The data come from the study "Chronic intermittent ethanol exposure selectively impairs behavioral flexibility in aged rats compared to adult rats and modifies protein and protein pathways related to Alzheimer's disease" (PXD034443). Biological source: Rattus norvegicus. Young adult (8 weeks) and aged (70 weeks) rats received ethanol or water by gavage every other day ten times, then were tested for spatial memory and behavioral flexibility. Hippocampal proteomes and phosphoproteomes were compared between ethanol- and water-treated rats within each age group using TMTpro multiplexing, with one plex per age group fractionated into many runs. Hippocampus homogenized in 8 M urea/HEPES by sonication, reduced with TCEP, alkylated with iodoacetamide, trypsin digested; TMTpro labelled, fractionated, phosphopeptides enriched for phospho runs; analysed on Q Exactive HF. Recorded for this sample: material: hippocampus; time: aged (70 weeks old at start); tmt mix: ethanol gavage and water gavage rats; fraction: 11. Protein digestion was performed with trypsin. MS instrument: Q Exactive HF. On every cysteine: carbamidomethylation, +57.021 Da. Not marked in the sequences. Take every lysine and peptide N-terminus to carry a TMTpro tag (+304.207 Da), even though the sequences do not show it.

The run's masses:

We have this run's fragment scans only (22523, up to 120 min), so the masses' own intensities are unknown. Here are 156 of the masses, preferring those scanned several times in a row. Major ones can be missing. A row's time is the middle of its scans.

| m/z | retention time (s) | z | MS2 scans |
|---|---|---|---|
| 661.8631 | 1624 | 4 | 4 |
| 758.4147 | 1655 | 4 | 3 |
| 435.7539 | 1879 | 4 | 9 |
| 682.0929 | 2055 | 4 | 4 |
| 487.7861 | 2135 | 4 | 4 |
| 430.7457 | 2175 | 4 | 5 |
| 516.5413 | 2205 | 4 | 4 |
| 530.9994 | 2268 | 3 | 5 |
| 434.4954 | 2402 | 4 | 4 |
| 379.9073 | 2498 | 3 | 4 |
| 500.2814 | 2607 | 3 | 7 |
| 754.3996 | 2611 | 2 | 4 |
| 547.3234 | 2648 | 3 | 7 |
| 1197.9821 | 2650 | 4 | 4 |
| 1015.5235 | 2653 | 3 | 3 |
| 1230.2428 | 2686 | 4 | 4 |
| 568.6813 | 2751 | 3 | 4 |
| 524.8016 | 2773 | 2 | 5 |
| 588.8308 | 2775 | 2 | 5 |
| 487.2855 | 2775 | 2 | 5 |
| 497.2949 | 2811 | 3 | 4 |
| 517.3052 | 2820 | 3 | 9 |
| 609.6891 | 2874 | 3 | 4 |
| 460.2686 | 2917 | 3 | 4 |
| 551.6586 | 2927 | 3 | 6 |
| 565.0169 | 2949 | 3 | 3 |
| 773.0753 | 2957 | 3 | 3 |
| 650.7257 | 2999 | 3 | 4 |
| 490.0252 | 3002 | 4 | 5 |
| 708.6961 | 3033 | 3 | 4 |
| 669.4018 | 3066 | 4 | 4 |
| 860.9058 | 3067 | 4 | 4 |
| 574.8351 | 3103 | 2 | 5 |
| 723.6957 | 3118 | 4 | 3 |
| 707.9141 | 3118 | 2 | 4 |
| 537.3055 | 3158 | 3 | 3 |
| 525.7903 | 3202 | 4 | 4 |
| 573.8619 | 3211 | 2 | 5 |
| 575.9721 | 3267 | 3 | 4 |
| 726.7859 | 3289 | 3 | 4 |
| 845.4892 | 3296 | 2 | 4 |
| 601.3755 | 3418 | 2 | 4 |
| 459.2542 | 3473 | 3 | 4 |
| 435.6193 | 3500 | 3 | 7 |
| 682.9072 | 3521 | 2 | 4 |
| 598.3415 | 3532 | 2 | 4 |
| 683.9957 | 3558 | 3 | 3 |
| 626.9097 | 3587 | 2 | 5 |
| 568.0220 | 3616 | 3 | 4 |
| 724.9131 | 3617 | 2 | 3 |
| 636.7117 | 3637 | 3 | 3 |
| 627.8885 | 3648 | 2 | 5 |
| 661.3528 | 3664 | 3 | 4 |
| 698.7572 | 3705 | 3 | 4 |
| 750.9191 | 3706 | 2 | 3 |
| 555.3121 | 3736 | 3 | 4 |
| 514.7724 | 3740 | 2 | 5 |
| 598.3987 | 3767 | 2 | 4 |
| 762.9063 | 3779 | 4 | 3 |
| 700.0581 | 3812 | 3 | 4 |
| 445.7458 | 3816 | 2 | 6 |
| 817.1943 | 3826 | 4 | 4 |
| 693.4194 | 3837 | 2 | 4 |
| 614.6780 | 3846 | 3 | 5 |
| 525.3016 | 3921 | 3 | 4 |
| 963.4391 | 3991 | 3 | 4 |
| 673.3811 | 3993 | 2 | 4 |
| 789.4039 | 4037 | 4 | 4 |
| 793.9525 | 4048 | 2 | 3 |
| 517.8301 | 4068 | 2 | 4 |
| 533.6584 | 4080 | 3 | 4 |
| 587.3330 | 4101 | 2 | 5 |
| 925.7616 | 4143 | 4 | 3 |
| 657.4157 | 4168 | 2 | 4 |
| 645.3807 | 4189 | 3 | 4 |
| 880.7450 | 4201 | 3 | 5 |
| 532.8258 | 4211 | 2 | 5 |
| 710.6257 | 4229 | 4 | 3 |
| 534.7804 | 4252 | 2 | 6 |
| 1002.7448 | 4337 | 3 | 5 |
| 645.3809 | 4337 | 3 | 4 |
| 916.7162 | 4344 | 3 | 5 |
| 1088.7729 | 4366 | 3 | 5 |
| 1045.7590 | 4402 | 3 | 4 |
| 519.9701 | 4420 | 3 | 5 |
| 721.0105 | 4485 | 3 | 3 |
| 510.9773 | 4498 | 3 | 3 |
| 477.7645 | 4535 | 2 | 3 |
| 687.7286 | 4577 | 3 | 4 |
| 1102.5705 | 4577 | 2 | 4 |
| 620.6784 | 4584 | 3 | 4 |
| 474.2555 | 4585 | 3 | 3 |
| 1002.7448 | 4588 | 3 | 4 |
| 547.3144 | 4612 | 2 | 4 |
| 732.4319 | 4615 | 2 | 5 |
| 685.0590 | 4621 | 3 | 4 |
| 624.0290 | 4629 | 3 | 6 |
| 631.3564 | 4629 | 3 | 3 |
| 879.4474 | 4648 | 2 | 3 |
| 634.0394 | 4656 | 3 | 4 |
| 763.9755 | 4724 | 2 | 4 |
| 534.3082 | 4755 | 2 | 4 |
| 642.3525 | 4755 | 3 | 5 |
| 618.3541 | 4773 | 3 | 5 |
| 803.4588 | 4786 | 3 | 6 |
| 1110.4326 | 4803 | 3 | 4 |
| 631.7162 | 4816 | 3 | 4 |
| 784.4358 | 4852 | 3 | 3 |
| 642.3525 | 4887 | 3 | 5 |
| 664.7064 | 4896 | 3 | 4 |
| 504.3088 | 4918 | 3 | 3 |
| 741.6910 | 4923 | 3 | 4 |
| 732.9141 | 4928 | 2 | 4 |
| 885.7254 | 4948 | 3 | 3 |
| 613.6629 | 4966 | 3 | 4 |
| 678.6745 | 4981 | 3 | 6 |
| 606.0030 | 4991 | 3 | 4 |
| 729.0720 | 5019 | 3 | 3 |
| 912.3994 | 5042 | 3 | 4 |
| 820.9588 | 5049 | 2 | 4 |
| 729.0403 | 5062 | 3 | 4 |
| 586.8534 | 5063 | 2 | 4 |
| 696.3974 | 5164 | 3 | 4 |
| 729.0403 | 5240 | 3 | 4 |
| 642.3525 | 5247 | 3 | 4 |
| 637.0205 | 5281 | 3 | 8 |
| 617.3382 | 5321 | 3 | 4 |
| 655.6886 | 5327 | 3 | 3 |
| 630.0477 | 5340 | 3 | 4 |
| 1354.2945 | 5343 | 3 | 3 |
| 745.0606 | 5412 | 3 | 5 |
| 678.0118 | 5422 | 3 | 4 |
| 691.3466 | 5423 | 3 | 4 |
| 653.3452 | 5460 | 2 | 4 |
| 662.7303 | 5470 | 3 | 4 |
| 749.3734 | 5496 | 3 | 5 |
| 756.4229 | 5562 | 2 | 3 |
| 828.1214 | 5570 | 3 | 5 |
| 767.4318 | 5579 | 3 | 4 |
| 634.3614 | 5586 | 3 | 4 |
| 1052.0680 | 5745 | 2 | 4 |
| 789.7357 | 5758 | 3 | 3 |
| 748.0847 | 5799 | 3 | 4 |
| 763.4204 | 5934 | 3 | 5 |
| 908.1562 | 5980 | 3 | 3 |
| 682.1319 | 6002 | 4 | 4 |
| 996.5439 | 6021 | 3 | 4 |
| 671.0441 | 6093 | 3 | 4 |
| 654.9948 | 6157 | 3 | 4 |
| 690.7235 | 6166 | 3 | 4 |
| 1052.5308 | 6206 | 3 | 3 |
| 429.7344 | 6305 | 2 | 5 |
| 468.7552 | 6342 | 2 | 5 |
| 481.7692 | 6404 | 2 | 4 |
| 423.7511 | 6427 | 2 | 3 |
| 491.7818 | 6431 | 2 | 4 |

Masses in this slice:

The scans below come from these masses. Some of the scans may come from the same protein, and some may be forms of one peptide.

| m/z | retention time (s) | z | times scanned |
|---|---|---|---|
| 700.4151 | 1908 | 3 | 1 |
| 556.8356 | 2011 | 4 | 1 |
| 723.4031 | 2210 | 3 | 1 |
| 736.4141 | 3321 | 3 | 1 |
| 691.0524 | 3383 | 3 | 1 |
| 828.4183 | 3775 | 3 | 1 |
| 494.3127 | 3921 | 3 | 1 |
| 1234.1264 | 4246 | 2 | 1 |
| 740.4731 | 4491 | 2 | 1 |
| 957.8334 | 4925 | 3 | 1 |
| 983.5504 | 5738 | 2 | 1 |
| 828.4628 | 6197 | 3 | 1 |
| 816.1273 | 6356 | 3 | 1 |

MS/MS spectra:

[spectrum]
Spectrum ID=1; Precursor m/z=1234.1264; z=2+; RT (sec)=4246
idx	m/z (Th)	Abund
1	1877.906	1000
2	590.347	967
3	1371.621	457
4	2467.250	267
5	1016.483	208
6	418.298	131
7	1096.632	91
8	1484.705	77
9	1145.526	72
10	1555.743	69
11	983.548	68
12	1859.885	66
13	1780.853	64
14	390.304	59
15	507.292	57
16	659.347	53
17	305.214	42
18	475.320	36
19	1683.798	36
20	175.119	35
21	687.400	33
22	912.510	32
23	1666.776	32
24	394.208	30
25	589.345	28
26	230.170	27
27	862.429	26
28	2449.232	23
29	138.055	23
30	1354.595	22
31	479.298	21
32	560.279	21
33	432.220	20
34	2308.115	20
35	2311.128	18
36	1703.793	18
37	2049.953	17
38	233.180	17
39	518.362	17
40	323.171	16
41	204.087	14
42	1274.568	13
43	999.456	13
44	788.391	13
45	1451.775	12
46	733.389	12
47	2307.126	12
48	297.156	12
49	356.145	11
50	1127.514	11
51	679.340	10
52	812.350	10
Proposed sequence: IGDPPQALPEEPMEVQGAER, probability 99%
Source protein: Large proline-rich protein BAG6 (Bag6, Q6MG49)
Annotation: 175.119 = y1; 432.220 = y4; 560.279 = y5; 659.347 = y6; 788.391 = y7; 1016.483 = y9; 1145.526 = y10; 1274.568 = y11; 1371.621 = y12; 1484.705 = y13; 1555.743 = y14; 1683.798 = y15; 1780.853 = y16; 1877.906 = y17; 2049.953 = y19; 418.298 = b1; 475.320 = b2; 590.347 = b3; 687.400 = b4; 912.510 = b6; 983.548 = b7; 1096.632 = b8; 1451.775 = b11; 999.456 = y9-NH3; 1127.514 = y10-H2O; 1354.595 = y12-NH3; 1666.776 = y15-NH3; 1859.885 = y17-H2O; 390.304 = a1; 2467.250 = parent; 297.156 = internal-PQA; 323.171 = internal-PPQ; 356.145 = internal-PEE; 394.208 = internal-PPQA; 507.292 = internal-PPQAL; 305.214 = intact tag

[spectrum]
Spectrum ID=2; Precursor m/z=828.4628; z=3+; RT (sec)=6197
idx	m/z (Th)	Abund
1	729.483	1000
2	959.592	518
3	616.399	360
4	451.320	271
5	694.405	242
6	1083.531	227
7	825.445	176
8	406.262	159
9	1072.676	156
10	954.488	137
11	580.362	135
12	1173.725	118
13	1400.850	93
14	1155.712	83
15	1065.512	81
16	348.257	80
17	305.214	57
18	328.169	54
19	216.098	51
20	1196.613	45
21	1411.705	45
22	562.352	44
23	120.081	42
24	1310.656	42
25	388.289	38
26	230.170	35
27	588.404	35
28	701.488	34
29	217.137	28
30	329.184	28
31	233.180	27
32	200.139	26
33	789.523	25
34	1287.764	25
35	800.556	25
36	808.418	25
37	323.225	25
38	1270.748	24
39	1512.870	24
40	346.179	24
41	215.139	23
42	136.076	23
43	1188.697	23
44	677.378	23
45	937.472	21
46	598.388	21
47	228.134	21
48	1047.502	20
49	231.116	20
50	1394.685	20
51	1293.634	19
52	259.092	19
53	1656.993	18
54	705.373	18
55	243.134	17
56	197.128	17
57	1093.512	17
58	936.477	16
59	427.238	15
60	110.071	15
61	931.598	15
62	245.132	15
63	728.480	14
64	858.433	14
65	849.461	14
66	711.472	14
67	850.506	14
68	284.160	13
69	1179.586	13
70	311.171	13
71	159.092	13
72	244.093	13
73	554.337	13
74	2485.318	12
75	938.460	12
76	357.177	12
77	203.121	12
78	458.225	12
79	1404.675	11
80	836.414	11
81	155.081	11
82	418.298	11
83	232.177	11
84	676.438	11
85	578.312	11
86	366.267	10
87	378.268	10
Proposed sequence: TPIIVMITNIEEMNEK, probability 99%
Source protein: Tyrosine-protein phosphatase non-receptor type 5 (Ptpn5, P35234)
Annotation: 451.320 = y1; 580.362 = y2; 694.405 = y3; 825.445 = y4; 954.488 = y5; 1083.531 = y6; 1196.613 = y7; 1310.656 = y8; 1411.705 = y9; 406.262 = b1; 616.399 = b3; 729.483 = b4; 959.592 = b6; 1072.676 = b7; 1173.725 = b8; 1287.764 = b9; 1400.850 = b10; 562.352 = y2-H2O; 677.378 = y3-NH3; 808.418 = y4-NH3; 936.477 = y5-H2O; 1065.512 = y6-H2O; 1179.586 = y7-NH3; 1293.634 = y8-NH3; 1394.685 = y9-NH3; 598.388 = b3-H2O; 711.472 = b4-H2O; 1155.712 = b8-H2O; 1270.748 = b9-NH3; 1512.870 = b11-NH3; 378.268 = a1; 588.404 = a3; 701.488 = a4; 931.598 = a6; 197.128 = internal-IT-H2O; 200.139 = internal-NI-CO; 203.121 = internal-VM-CO; 215.139 = internal-IT; 216.098 = internal-TN; 217.137 = internal-MI-CO; 228.134 = internal-NI; 231.116 = internal-VM; 243.134 = internal-IE; 244.093 = internal-NE; 245.132 = internal-MI; 259.092 = internal-EE; 311.171 = internal-ITN-H2O; 328.169 = internal-MIT-H2O; 329.184 = internal-ITN; 346.179 = internal-MIT; 357.177 = internal-NIE; 458.225 = internal-TNIE; 554.337 = internal-PIIVM; 305.214 = intact tag

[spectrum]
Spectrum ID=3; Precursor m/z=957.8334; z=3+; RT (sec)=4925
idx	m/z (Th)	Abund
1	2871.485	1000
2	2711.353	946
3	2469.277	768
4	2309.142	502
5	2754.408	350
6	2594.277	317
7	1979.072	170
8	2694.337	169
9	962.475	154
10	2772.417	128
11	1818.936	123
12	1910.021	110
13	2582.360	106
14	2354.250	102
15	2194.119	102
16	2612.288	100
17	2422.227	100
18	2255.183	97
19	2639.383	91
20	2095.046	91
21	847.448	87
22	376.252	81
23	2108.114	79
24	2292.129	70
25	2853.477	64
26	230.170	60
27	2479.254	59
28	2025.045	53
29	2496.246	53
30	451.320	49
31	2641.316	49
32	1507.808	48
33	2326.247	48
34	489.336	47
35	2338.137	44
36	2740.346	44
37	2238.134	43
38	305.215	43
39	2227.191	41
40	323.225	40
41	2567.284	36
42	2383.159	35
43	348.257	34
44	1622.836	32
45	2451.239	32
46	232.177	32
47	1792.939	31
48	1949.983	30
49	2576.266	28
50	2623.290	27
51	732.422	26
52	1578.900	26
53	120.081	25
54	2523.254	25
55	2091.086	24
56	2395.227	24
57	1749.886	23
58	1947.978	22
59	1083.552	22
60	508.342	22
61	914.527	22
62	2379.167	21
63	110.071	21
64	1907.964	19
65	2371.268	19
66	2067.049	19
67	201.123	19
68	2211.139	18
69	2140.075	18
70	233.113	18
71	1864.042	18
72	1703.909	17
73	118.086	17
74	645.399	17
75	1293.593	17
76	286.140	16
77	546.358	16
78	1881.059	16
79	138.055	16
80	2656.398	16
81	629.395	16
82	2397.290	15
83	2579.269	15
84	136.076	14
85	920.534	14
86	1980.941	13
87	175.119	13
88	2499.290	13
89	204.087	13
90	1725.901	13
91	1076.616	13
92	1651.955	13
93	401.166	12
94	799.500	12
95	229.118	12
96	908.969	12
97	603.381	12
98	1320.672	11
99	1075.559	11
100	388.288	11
Proposed sequence: ALGGEDDLAKREDEFVDLGDV, probability 99%
Source protein: Myotubularin-related protein 12 (Mtmr12, Q5FVM6)
Annotation: 118.086 = y1; 233.113 = y2; 1293.593 = y11; 1725.901 = y12; 1910.021 = y14; 2025.045 = y15; 2140.075 = y16; 2383.159 = y19; 2496.246 = y20; 376.252 = b1; 489.336 = b2; 546.358 = b3; 603.381 = b4; 732.422 = b5; 847.448 = b6; 962.475 = b7; 1075.559 = b8; 1578.900 = b10; 1864.042 = b12; 1979.072 = b13; 2108.114 = b14; 2255.183 = b15; 2354.250 = b16; 2469.277 = b17; 2582.360 = b18; 2639.383 = b19; 2754.408 = b20; 2091.086 = b14-NH3; 348.257 = a1; 2227.191 = a15; 2326.247 = a16; 2871.485 = parent; 201.123 = internal-DL-CO; 229.118 = internal-DL; 286.140 = internal-DLG; 401.166 = internal-DLGD; 120.081 = immonium F; 305.215 = intact tag

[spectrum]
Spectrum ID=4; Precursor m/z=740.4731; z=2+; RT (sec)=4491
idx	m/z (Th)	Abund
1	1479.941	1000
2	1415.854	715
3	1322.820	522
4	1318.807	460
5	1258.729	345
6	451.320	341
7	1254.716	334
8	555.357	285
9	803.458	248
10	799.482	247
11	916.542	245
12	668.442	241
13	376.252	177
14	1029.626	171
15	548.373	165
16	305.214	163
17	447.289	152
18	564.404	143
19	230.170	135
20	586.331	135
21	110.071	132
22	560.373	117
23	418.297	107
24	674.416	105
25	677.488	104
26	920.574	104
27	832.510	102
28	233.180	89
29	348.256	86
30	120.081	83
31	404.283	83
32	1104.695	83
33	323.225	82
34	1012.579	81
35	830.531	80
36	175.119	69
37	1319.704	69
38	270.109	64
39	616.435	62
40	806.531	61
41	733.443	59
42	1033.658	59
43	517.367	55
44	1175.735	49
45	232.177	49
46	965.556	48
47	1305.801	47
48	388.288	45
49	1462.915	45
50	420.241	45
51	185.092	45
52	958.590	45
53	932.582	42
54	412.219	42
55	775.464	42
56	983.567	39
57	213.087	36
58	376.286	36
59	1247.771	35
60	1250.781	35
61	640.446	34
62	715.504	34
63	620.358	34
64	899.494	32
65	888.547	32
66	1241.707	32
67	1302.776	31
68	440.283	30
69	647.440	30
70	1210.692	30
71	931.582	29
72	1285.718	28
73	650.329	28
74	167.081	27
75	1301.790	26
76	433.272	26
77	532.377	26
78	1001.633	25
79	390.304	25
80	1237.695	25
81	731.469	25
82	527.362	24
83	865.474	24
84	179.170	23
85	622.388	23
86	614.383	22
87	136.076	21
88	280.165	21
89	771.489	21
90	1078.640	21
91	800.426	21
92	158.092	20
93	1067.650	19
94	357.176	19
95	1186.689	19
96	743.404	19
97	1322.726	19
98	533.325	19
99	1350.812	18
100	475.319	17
Proposed sequence: AALNELLK, probability 99%
Source protein: SKI3 subunit of superkiller complex (Skic3, D3ZL50)
Annotation: 451.320 = y1; 564.404 = y2; 677.488 = y3; 806.531 = y4; 920.574 = y5; 1033.658 = y6; 1104.695 = y7; 376.252 = b1; 447.289 = b2; 560.373 = b3; 674.416 = b4; 803.458 = b5; 916.542 = b6; 1029.626 = b7; 348.256 = a1; 532.377 = a3; 775.464 = a5; 888.547 = a6; 1001.633 = a7; 731.469 = parent-H2O²⁺; 1479.941 = parent; 357.176 = internal-LNE; 305.214 = intact tag

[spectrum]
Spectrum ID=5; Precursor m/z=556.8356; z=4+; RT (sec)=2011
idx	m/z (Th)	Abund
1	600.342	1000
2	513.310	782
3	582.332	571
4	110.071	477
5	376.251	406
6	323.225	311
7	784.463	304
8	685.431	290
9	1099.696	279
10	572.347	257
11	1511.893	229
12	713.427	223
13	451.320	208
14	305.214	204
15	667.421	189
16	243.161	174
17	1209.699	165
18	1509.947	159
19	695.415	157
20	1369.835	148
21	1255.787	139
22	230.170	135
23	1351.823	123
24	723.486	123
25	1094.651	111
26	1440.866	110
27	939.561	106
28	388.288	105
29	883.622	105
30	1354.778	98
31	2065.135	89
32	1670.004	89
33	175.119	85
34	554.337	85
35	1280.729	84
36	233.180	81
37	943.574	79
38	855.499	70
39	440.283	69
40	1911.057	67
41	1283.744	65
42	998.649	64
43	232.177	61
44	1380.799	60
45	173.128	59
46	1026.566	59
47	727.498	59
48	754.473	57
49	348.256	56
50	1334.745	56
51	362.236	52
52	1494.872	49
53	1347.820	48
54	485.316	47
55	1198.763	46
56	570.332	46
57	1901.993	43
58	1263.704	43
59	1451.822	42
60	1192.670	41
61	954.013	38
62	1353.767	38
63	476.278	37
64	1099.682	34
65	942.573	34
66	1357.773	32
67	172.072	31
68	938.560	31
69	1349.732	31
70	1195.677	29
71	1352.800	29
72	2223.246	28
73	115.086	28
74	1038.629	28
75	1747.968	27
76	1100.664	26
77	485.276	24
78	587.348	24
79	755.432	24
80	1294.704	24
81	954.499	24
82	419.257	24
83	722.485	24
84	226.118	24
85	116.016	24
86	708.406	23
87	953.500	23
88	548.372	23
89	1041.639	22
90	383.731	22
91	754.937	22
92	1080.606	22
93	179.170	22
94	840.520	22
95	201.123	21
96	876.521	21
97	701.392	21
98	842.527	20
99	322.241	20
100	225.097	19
Proposed sequence: AHSIAANGVTDKK, probability 99%
Source protein: Very long chain fatty acid elongase 2 (Elovl2, D4A612)
Annotation: 451.320 = y1; 883.622 = y2; 998.649 = y3; 1099.696 = y4; 1198.763 = y5; 1255.787 = y6; 1369.835 = y7; 1440.866 = y8; 1511.893 = y9; 376.251 = b1; 513.310 = b2; 600.342 = b3; 713.427 = b4; 784.463 = b5; 855.499 = b6; 485.276 = b7²⁺; 1026.566 = b8; 1351.823 = y7-H2O; 1352.800 = y7-NH3; 1494.872 = y9-NH3; 582.332 = b3-H2O; 695.415 = b4-H2O; 383.731 = b5-H2O²⁺; 348.256 = a1; 485.316 = a2; 572.347 = a3; 685.431 = a4; 172.072 = internal-NG; 173.128 = internal-SI-CO; 201.123 = internal-SI; 225.097 = internal-HS; 110.071 = immonium H; 305.214 = intact tag

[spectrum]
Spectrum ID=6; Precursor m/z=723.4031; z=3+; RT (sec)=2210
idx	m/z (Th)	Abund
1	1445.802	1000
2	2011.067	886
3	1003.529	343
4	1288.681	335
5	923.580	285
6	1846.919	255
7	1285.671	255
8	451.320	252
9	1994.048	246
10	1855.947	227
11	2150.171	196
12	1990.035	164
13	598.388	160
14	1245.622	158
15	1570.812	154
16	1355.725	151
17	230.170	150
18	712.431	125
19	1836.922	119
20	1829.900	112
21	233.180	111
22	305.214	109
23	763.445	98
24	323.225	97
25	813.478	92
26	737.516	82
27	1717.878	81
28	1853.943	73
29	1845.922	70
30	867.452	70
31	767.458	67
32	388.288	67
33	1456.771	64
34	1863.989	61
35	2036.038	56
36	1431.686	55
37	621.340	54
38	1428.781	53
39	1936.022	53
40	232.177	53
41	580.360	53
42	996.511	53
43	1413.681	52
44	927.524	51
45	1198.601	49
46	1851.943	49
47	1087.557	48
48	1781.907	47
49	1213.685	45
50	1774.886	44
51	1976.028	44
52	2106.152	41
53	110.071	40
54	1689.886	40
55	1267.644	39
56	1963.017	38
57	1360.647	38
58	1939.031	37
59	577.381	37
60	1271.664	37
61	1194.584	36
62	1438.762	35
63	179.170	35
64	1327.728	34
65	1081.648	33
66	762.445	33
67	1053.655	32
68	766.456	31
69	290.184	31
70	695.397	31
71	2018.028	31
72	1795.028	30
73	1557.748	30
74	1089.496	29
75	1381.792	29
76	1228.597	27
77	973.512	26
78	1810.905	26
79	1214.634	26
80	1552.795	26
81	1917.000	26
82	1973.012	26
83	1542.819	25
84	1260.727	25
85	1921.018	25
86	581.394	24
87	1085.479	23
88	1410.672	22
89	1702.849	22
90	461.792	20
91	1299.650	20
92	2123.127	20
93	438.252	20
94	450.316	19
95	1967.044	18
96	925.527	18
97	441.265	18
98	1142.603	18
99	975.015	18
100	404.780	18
Proposed sequence: KADGTCNTNFK, probability 99%
Source protein: Inositol-trisphosphate 3-kinase C (Itpkc, Q80ZG2)
Annotation: 451.320 = y1; 598.388 = y2; 712.431 = y3; 813.478 = y4; 927.524 = y5; 1087.557 = y6; 1245.622 = y8; 1360.647 = y9; 1431.686 = y10; 737.516 = b1; 404.780 = b2²⁺; 923.580 = b3; 1081.648 = b5; 621.340 = b6²⁺; 1355.725 = b7; 1456.771 = b8; 1570.812 = b9; 1717.878 = b10; 1228.597 = y8-NH3; 1413.681 = y10-H2O; 1438.762 = b8-H2O; 1552.795 = b9-H2O; 1053.655 = a5; 1327.728 = a7; 1428.781 = a8; 1542.819 = a9; 1689.886 = a10; 305.214 = intact tag

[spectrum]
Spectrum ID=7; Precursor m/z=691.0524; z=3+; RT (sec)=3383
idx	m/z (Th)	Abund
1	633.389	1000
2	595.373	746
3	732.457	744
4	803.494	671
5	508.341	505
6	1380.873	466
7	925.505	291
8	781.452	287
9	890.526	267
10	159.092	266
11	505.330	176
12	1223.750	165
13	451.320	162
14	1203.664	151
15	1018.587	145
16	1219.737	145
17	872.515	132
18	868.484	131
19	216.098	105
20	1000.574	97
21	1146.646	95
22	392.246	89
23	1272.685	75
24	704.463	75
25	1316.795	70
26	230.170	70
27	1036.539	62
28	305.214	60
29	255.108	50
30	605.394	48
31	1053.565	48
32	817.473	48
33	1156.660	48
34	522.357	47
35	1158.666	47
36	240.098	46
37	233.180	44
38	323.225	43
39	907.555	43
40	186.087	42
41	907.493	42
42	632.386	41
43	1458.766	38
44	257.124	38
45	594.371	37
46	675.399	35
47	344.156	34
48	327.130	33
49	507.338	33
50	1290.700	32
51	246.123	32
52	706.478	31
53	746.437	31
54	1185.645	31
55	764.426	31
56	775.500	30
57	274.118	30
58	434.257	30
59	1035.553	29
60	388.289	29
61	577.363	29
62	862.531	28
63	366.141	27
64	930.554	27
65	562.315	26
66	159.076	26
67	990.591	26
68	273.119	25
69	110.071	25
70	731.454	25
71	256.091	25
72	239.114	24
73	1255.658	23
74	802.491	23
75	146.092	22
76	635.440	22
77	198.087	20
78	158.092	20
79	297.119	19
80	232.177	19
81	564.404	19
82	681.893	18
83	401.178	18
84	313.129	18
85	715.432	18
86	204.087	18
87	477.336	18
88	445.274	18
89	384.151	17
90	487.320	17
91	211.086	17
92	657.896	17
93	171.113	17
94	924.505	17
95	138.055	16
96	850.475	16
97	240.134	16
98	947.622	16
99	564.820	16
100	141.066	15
Proposed sequence: SLQVASQQGSWSGK, probability 99%
Source protein: SKI3 subunit of superkiller complex (Skic3, D3ZL50)
Annotation: 451.320 = y1; 508.341 = y2; 595.373 = y3; 781.452 = y4; 868.484 = y5; 925.505 = y6; 1053.565 = y7; 392.246 = b1; 505.330 = b2; 633.389 = b3; 732.457 = b4; 803.494 = b5; 890.526 = b6; 1018.587 = b7; 1146.646 = b8; 1203.664 = b9; 1290.700 = b10; 577.363 = y3-H2O; 764.426 = y4-NH3; 850.475 = y5-H2O; 907.493 = y6-H2O; 1035.553 = y7-H2O; 1036.539 = y7-NH3; 487.320 = b2-H2O; 715.432 = b4-NH3; 872.515 = b6-H2O; 1000.574 = b7-H2O; 1185.645 = b9-H2O; 1272.685 = b10-H2O; 1458.766 = b11-H2O; 477.336 = a2; 605.394 = a3; 704.463 = a4; 775.500 = a5; 862.531 = a6; 990.591 = a7; 141.066 = internal-AS-H2O; 158.092 = internal-QG-CO; 159.076 = internal-AS; 171.113 = internal-VA; 186.087 = internal-QG; 198.087 = internal-SQ-H2O; 216.098 = internal-SQ; 246.123 = internal-SW-CO; 255.108 = internal-QGS-H2O; 257.124 = internal-QQ; 273.119 = internal-QGS; 274.118 = internal-SW; 344.156 = internal-SQQ; 401.178 = internal-SQQG; 159.092 = immonium W; 305.214 = intact tag

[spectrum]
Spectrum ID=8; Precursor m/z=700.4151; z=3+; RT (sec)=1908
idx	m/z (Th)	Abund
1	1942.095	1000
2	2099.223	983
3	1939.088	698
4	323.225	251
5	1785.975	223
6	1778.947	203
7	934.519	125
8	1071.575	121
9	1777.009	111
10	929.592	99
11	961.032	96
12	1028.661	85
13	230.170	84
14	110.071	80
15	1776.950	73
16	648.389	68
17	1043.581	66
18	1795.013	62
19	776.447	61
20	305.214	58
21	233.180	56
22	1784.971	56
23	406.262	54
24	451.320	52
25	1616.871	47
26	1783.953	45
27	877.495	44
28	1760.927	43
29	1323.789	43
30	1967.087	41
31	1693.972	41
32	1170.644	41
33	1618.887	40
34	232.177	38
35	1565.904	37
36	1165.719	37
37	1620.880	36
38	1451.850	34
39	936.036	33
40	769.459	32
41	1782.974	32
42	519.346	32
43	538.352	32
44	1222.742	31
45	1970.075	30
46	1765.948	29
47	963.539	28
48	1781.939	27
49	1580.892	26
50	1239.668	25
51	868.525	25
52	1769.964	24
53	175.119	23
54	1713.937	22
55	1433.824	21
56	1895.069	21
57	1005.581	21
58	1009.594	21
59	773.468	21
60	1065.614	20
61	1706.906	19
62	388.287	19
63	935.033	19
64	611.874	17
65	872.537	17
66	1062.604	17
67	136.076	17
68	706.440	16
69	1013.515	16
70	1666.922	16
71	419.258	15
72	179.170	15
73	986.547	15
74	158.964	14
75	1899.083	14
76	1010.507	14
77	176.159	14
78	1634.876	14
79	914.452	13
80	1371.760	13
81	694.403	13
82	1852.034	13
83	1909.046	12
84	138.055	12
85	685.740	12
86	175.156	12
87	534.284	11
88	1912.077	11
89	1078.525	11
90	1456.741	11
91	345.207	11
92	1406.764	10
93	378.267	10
Proposed sequence: TELQNTLRTLSSK, probability 30%; else TELQTNLRTLSSK, probability 10%; else another sequence or form, probability 60%
Source protein: Oxysterol-binding protein (Osbp, D4A9D8), if the peptide is right
Annotation (top candidate): 451.320 = y1; 538.352 = y2; 1323.789 = y9; 1451.850 = y10; 1693.972 = y12; 406.262 = b1; 648.389 = b3; 776.447 = b4; 378.267 = a1; 2099.223 = parent; 305.214 = intact tag

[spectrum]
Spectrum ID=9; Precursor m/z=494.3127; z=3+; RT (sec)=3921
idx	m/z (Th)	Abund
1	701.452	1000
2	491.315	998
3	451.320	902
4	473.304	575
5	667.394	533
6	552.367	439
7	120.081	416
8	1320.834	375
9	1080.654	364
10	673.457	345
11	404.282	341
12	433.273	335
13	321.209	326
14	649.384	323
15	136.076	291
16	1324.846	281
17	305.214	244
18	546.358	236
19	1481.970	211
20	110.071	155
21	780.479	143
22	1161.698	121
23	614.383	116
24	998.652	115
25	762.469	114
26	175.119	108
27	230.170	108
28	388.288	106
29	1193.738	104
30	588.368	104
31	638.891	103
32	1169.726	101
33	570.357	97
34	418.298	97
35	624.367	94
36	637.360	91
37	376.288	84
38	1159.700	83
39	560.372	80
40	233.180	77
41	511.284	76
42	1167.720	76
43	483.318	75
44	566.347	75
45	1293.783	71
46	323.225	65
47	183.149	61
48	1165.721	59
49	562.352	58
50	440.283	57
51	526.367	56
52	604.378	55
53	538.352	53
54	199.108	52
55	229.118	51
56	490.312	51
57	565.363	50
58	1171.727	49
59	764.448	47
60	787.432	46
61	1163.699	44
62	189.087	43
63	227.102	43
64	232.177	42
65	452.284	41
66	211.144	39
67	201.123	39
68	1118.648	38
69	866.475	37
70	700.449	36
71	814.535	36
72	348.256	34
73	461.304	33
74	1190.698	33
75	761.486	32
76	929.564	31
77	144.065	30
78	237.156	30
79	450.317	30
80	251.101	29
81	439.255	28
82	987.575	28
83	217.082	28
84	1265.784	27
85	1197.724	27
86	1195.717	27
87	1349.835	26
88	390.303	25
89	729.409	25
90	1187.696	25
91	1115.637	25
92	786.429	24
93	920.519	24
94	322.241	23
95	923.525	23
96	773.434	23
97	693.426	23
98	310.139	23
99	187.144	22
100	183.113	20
Proposed sequence: VSPLLDTK, probability 99%
Source protein: Secernin 3 (Scrn3, A0A0G2K189)
Annotation: 451.320 = y1; 552.367 = y2; 667.394 = y3; 780.479 = y4; 404.282 = b1; 491.315 = b2; 588.368 = b3; 701.452 = b4; 814.535 = b5; 929.564 = b6; 649.384 = y3-H2O; 762.469 = y4-H2O; 473.304 = b2-H2O; 570.357 = b3-H2O; 376.288 = a1; 560.372 = a3; 673.457 = a4; 183.149 = internal-PL-CO; 189.087 = internal-DT-CO; 201.123 = internal-LD-CO; 211.144 = internal-PL; 217.082 = internal-DT; 229.118 = internal-LD; 439.255 = internal-PLLD; 305.214 = intact tag

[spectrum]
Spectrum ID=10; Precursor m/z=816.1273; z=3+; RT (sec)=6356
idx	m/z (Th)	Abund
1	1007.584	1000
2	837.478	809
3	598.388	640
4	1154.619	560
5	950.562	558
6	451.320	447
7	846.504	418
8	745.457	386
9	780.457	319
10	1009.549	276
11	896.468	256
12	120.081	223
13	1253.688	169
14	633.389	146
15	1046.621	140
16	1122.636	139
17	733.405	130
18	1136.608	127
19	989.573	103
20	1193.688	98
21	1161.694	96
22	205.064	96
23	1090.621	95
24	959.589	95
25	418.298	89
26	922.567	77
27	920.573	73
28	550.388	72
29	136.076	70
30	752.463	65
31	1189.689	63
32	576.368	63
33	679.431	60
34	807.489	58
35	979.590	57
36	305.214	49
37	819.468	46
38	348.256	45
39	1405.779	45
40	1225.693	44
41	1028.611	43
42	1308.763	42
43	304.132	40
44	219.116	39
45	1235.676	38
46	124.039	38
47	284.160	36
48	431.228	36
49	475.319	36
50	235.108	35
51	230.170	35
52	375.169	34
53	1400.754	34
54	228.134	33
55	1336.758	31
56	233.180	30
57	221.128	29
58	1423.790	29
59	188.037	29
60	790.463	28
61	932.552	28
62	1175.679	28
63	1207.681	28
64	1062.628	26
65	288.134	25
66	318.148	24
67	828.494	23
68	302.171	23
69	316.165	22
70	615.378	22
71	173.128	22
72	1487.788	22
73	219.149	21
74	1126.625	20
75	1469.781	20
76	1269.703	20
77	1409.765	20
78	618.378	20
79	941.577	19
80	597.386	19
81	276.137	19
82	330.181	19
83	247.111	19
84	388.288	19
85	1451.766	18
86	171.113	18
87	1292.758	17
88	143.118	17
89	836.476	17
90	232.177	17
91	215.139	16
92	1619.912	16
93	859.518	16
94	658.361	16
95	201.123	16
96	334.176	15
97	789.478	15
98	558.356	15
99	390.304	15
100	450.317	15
Proposed sequence: LGTGFGLGM(ox)VFSLTFFK, probability 99%
Source protein: MICOS complex subunit Mic10 (Micos10, B2RYW8)
Annotation: 451.320 = y1; 598.388 = y2; 745.457 = y3; 846.504 = y4; 959.589 = y5; 1046.621 = y6; 1193.688 = y7; 1292.758 = y8; 418.298 = b1; 475.319 = b2; 576.368 = b3; 633.389 = b4; 780.457 = b5; 837.478 = b6; 950.562 = b7; 1007.584 = b8; 1154.619 = b9; 1253.688 = b10; 1400.754 = b11; 1487.788 = b12; 828.494 = y4-H2O; 941.577 = y5-H2O; 1028.611 = y6-H2O; 1175.679 = y7-H2O; 558.356 = b3-H2O; 615.378 = b4-H2O; 819.468 = b6-H2O; 932.552 = b7-H2O; 989.573 = b8-H2O; 1090.621 = b9-CH4SO; 1136.608 = b9-H2O; 1189.689 = b10-CH4SO; 1235.676 = b10-H2O; 1336.758 = b11-CH4SO; 1423.790 = b12-CH4SO; 1469.781 = b12-H2O; 390.304 = a1; 752.463 = a5; 922.567 = a7; 979.590 = a8; 1126.625 = a9; 1225.693 = a10; 143.118 = internal-GL-CO; 171.113 = internal-GL; 173.128 = internal-SL-CO; 201.123 = internal-SL; 205.064 = internal-GM(ox); 215.139 = internal-LT; 219.116 = internal-M(ox)V-CO; 228.134 = internal-GLG; 235.108 = internal-FS; 247.111 = internal-M(ox)V; 284.160 = internal-SLT-H2O; 302.171 = internal-SLT; 304.132 = internal-GM(ox)V; 316.165 = internal-VFS-H2O; 318.148 = internal-LGM(ox); 334.176 = internal-VFS; 375.169 = internal-GLGM(ox); 120.081 = immonium F; 305.214 = intact tag

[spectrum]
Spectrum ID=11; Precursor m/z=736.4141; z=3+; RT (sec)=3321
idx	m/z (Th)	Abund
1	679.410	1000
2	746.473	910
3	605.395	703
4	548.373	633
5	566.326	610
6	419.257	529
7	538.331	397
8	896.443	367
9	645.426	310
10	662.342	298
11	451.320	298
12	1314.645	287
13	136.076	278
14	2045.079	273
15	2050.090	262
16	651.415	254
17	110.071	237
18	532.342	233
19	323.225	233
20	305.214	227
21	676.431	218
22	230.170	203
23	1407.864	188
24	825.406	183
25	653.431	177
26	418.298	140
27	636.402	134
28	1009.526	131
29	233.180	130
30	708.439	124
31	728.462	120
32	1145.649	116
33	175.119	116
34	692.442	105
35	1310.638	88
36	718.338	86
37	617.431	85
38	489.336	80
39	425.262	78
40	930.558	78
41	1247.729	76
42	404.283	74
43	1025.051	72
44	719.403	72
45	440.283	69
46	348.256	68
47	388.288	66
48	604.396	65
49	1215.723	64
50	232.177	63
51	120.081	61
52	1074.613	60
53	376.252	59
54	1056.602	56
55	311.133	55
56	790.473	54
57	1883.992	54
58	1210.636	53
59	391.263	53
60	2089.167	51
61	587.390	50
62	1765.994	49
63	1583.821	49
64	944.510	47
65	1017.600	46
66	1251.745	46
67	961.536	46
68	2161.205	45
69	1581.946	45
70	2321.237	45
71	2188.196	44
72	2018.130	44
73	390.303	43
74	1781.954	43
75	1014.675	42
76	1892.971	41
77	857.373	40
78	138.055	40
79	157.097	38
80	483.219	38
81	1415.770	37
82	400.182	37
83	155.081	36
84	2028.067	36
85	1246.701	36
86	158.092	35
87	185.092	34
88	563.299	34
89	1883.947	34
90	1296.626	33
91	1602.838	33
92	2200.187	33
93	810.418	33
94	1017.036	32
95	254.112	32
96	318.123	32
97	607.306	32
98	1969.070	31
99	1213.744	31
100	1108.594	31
Proposed sequence: LNITPSSGATGNNAGPK, probability 99%
Source protein: Protein NDRG1 (Ndrg1, Q6JE36)
Annotation: 451.320 = y1; 548.373 = y2; 605.395 = y3; 676.431 = y4; 790.473 = y5; 961.536 = y7; 418.298 = b1; 532.342 = b2; 645.426 = b3; 746.473 = b4; 930.558 = b6; 1017.600 = b7; 1074.613 = b8; 1145.649 = b9; 1246.701 = b10; 1602.838 = b14; 944.510 = y7-NH3; 728.462 = b4-H2O; 1056.602 = b8-H2O; 390.303 = a1; 617.431 = a3; 400.182 = internal-PSSGA; 305.214 = intact tag

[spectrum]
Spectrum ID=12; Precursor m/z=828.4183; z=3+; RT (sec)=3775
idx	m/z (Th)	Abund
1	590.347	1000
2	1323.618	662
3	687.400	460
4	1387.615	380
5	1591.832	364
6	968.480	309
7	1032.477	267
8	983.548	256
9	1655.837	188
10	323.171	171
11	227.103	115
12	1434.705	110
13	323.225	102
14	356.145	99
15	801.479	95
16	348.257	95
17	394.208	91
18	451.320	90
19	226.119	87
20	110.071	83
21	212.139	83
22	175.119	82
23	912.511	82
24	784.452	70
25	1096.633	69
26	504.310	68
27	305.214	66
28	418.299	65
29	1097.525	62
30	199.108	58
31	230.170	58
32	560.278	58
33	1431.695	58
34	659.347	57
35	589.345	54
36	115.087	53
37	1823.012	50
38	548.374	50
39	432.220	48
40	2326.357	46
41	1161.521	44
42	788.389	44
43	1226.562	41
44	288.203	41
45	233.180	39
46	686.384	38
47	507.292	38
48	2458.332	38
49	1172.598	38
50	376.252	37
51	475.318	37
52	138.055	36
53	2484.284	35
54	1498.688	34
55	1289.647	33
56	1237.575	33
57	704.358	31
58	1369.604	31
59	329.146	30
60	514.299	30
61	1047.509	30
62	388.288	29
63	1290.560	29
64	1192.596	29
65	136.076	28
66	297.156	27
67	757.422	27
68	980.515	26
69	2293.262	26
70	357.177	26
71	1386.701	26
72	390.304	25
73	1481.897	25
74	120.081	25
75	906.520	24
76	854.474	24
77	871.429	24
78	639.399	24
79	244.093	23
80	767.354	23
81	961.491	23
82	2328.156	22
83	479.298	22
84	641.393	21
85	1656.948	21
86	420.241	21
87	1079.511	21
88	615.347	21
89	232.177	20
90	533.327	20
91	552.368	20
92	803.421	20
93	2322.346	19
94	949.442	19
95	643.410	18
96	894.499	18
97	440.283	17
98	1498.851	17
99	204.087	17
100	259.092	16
Compared with scan 1, the neutral mass is about 15.99 Da heavier. Recurring here: scan 1's b6, b7, b8, y1, y4, y5, y6 and y7. Moved by the same mass: scan 1's y9 to 1032.477, y10 to 1161.521, y11 to 1290.560, y12 to 1387.615.
Proposed sequence: IGDPPQALPEEPM(ox)EVQGAER, probability 99%
Source protein: Large proline-rich protein BAG6 (Bag6, Q6MG49)
Annotation: 175.119 = y1; 432.220 = y4; 560.278 = y5; 659.347 = y6; 788.389 = y7; 1032.477 = y9; 1161.521 = y10; 1290.560 = y11; 1387.615 = y12; 418.299 = b1; 475.318 = b2; 590.347 = b3; 687.400 = b4; 784.452 = b5; 912.511 = b6; 983.548 = b7; 1096.633 = b8; 871.429 = y8-CH4SO; 968.480 = y9-CH4SO; 1097.525 = y10-CH4SO; 1226.562 = y11-CH4SO; 1323.618 = y12-CH4SO; 1369.604 = y12-H2O; 894.499 = b6-H2O; 390.304 = a1; 297.156 = internal-PQA; 323.171 = internal-PPQ; 356.145 = internal-PEE; 357.177 = internal-EVQ; 394.208 = internal-PPQA; 507.292 = internal-PPQAL; 305.214 = intact tag

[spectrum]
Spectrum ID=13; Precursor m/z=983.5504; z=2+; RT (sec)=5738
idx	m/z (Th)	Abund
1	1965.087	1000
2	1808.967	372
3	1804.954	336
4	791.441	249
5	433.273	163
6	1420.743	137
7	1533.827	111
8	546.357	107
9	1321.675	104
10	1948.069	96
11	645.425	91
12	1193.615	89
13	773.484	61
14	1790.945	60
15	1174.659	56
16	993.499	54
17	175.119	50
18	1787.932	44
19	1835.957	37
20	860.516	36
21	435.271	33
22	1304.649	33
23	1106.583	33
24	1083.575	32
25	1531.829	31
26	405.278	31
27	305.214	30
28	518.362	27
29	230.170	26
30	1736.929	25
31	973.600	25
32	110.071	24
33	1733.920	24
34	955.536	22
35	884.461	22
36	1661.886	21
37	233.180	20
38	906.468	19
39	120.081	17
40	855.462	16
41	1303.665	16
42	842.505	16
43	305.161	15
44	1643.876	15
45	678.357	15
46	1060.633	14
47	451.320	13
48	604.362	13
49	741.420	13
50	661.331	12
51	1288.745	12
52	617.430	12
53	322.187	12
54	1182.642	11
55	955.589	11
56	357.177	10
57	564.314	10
Proposed sequence: QIVQSISDLNEIFR, probability 99%
Source protein: Syntaxin 16 (Stx16, D3Z9R7)
Annotation: 175.119 = y1; 322.187 = y2; 435.271 = y3; 564.314 = y4; 678.357 = y5; 791.441 = y6; 906.468 = y7; 993.499 = y8; 1106.583 = y9; 1193.615 = y10; 1321.675 = y11; 1420.743 = y12; 1533.827 = y13; 433.273 = b1; 546.357 = b2; 645.425 = b3; 773.484 = b4; 860.516 = b5; 973.600 = b6; 1060.633 = b7; 1288.745 = b9; 1531.829 = b11; 305.161 = y2-NH3; 1303.665 = y11-H2O; 1304.649 = y11-NH3; 842.505 = b5-H2O; 955.589 = b6-H2O; 405.278 = a1; 518.362 = a2; 617.430 = a3; 357.177 = internal-LNE; 120.081 = immonium F; 305.214 = intact tag

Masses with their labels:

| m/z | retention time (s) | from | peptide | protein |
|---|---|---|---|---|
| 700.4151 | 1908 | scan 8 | TELQNTLRTLSSK (only a guess) | Osbp, if the peptide is right |
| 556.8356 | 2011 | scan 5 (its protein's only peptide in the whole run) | AHSIAANGVTDKK | Elovl2 (rests on one peptide) |
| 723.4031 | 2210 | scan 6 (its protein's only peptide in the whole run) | KADGTCNTNFK | Itpkc (rests on one peptide) |
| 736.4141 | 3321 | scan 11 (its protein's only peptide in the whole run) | LNITPSSGATGNNAGPK | Ndrg1 (rests on one peptide) |
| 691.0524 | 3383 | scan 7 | SLQVASQQGSWSGK | Skic3 |
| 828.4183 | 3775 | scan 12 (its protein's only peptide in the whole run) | IGDPPQALPEEPM(ox)EVQGAER | Bag6 (rests on one peptide) |
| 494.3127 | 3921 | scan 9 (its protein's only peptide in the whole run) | VSPLLDTK | Scrn3 (rests on one peptide) |
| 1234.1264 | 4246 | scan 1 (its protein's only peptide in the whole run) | IGDPPQALPEEPMEVQGAER | Bag6 (rests on one peptide) |
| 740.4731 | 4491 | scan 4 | AALNELLK | Skic3 |
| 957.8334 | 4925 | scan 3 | ALGGEDDLAKREDEFVDLGDV | Mtmr12 |
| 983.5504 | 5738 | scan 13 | QIVQSISDLNEIFR | Stx16 |
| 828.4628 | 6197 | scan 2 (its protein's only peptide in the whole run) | TPIIVMITNIEEMNEK | Ptpn5 (rests on one peptide) |
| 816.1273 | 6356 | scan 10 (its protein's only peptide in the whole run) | LGTGFGLGM(ox)VFSLTFFK | Micos10 (rests on one peptide) |

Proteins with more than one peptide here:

- Scans 4 and 7: 2 peptides of SKI3 subunit of superkiller complex (Skic3, D3ZL50). These scans cover residues 1143-1150 and 1425-1438 of its 1563 residues.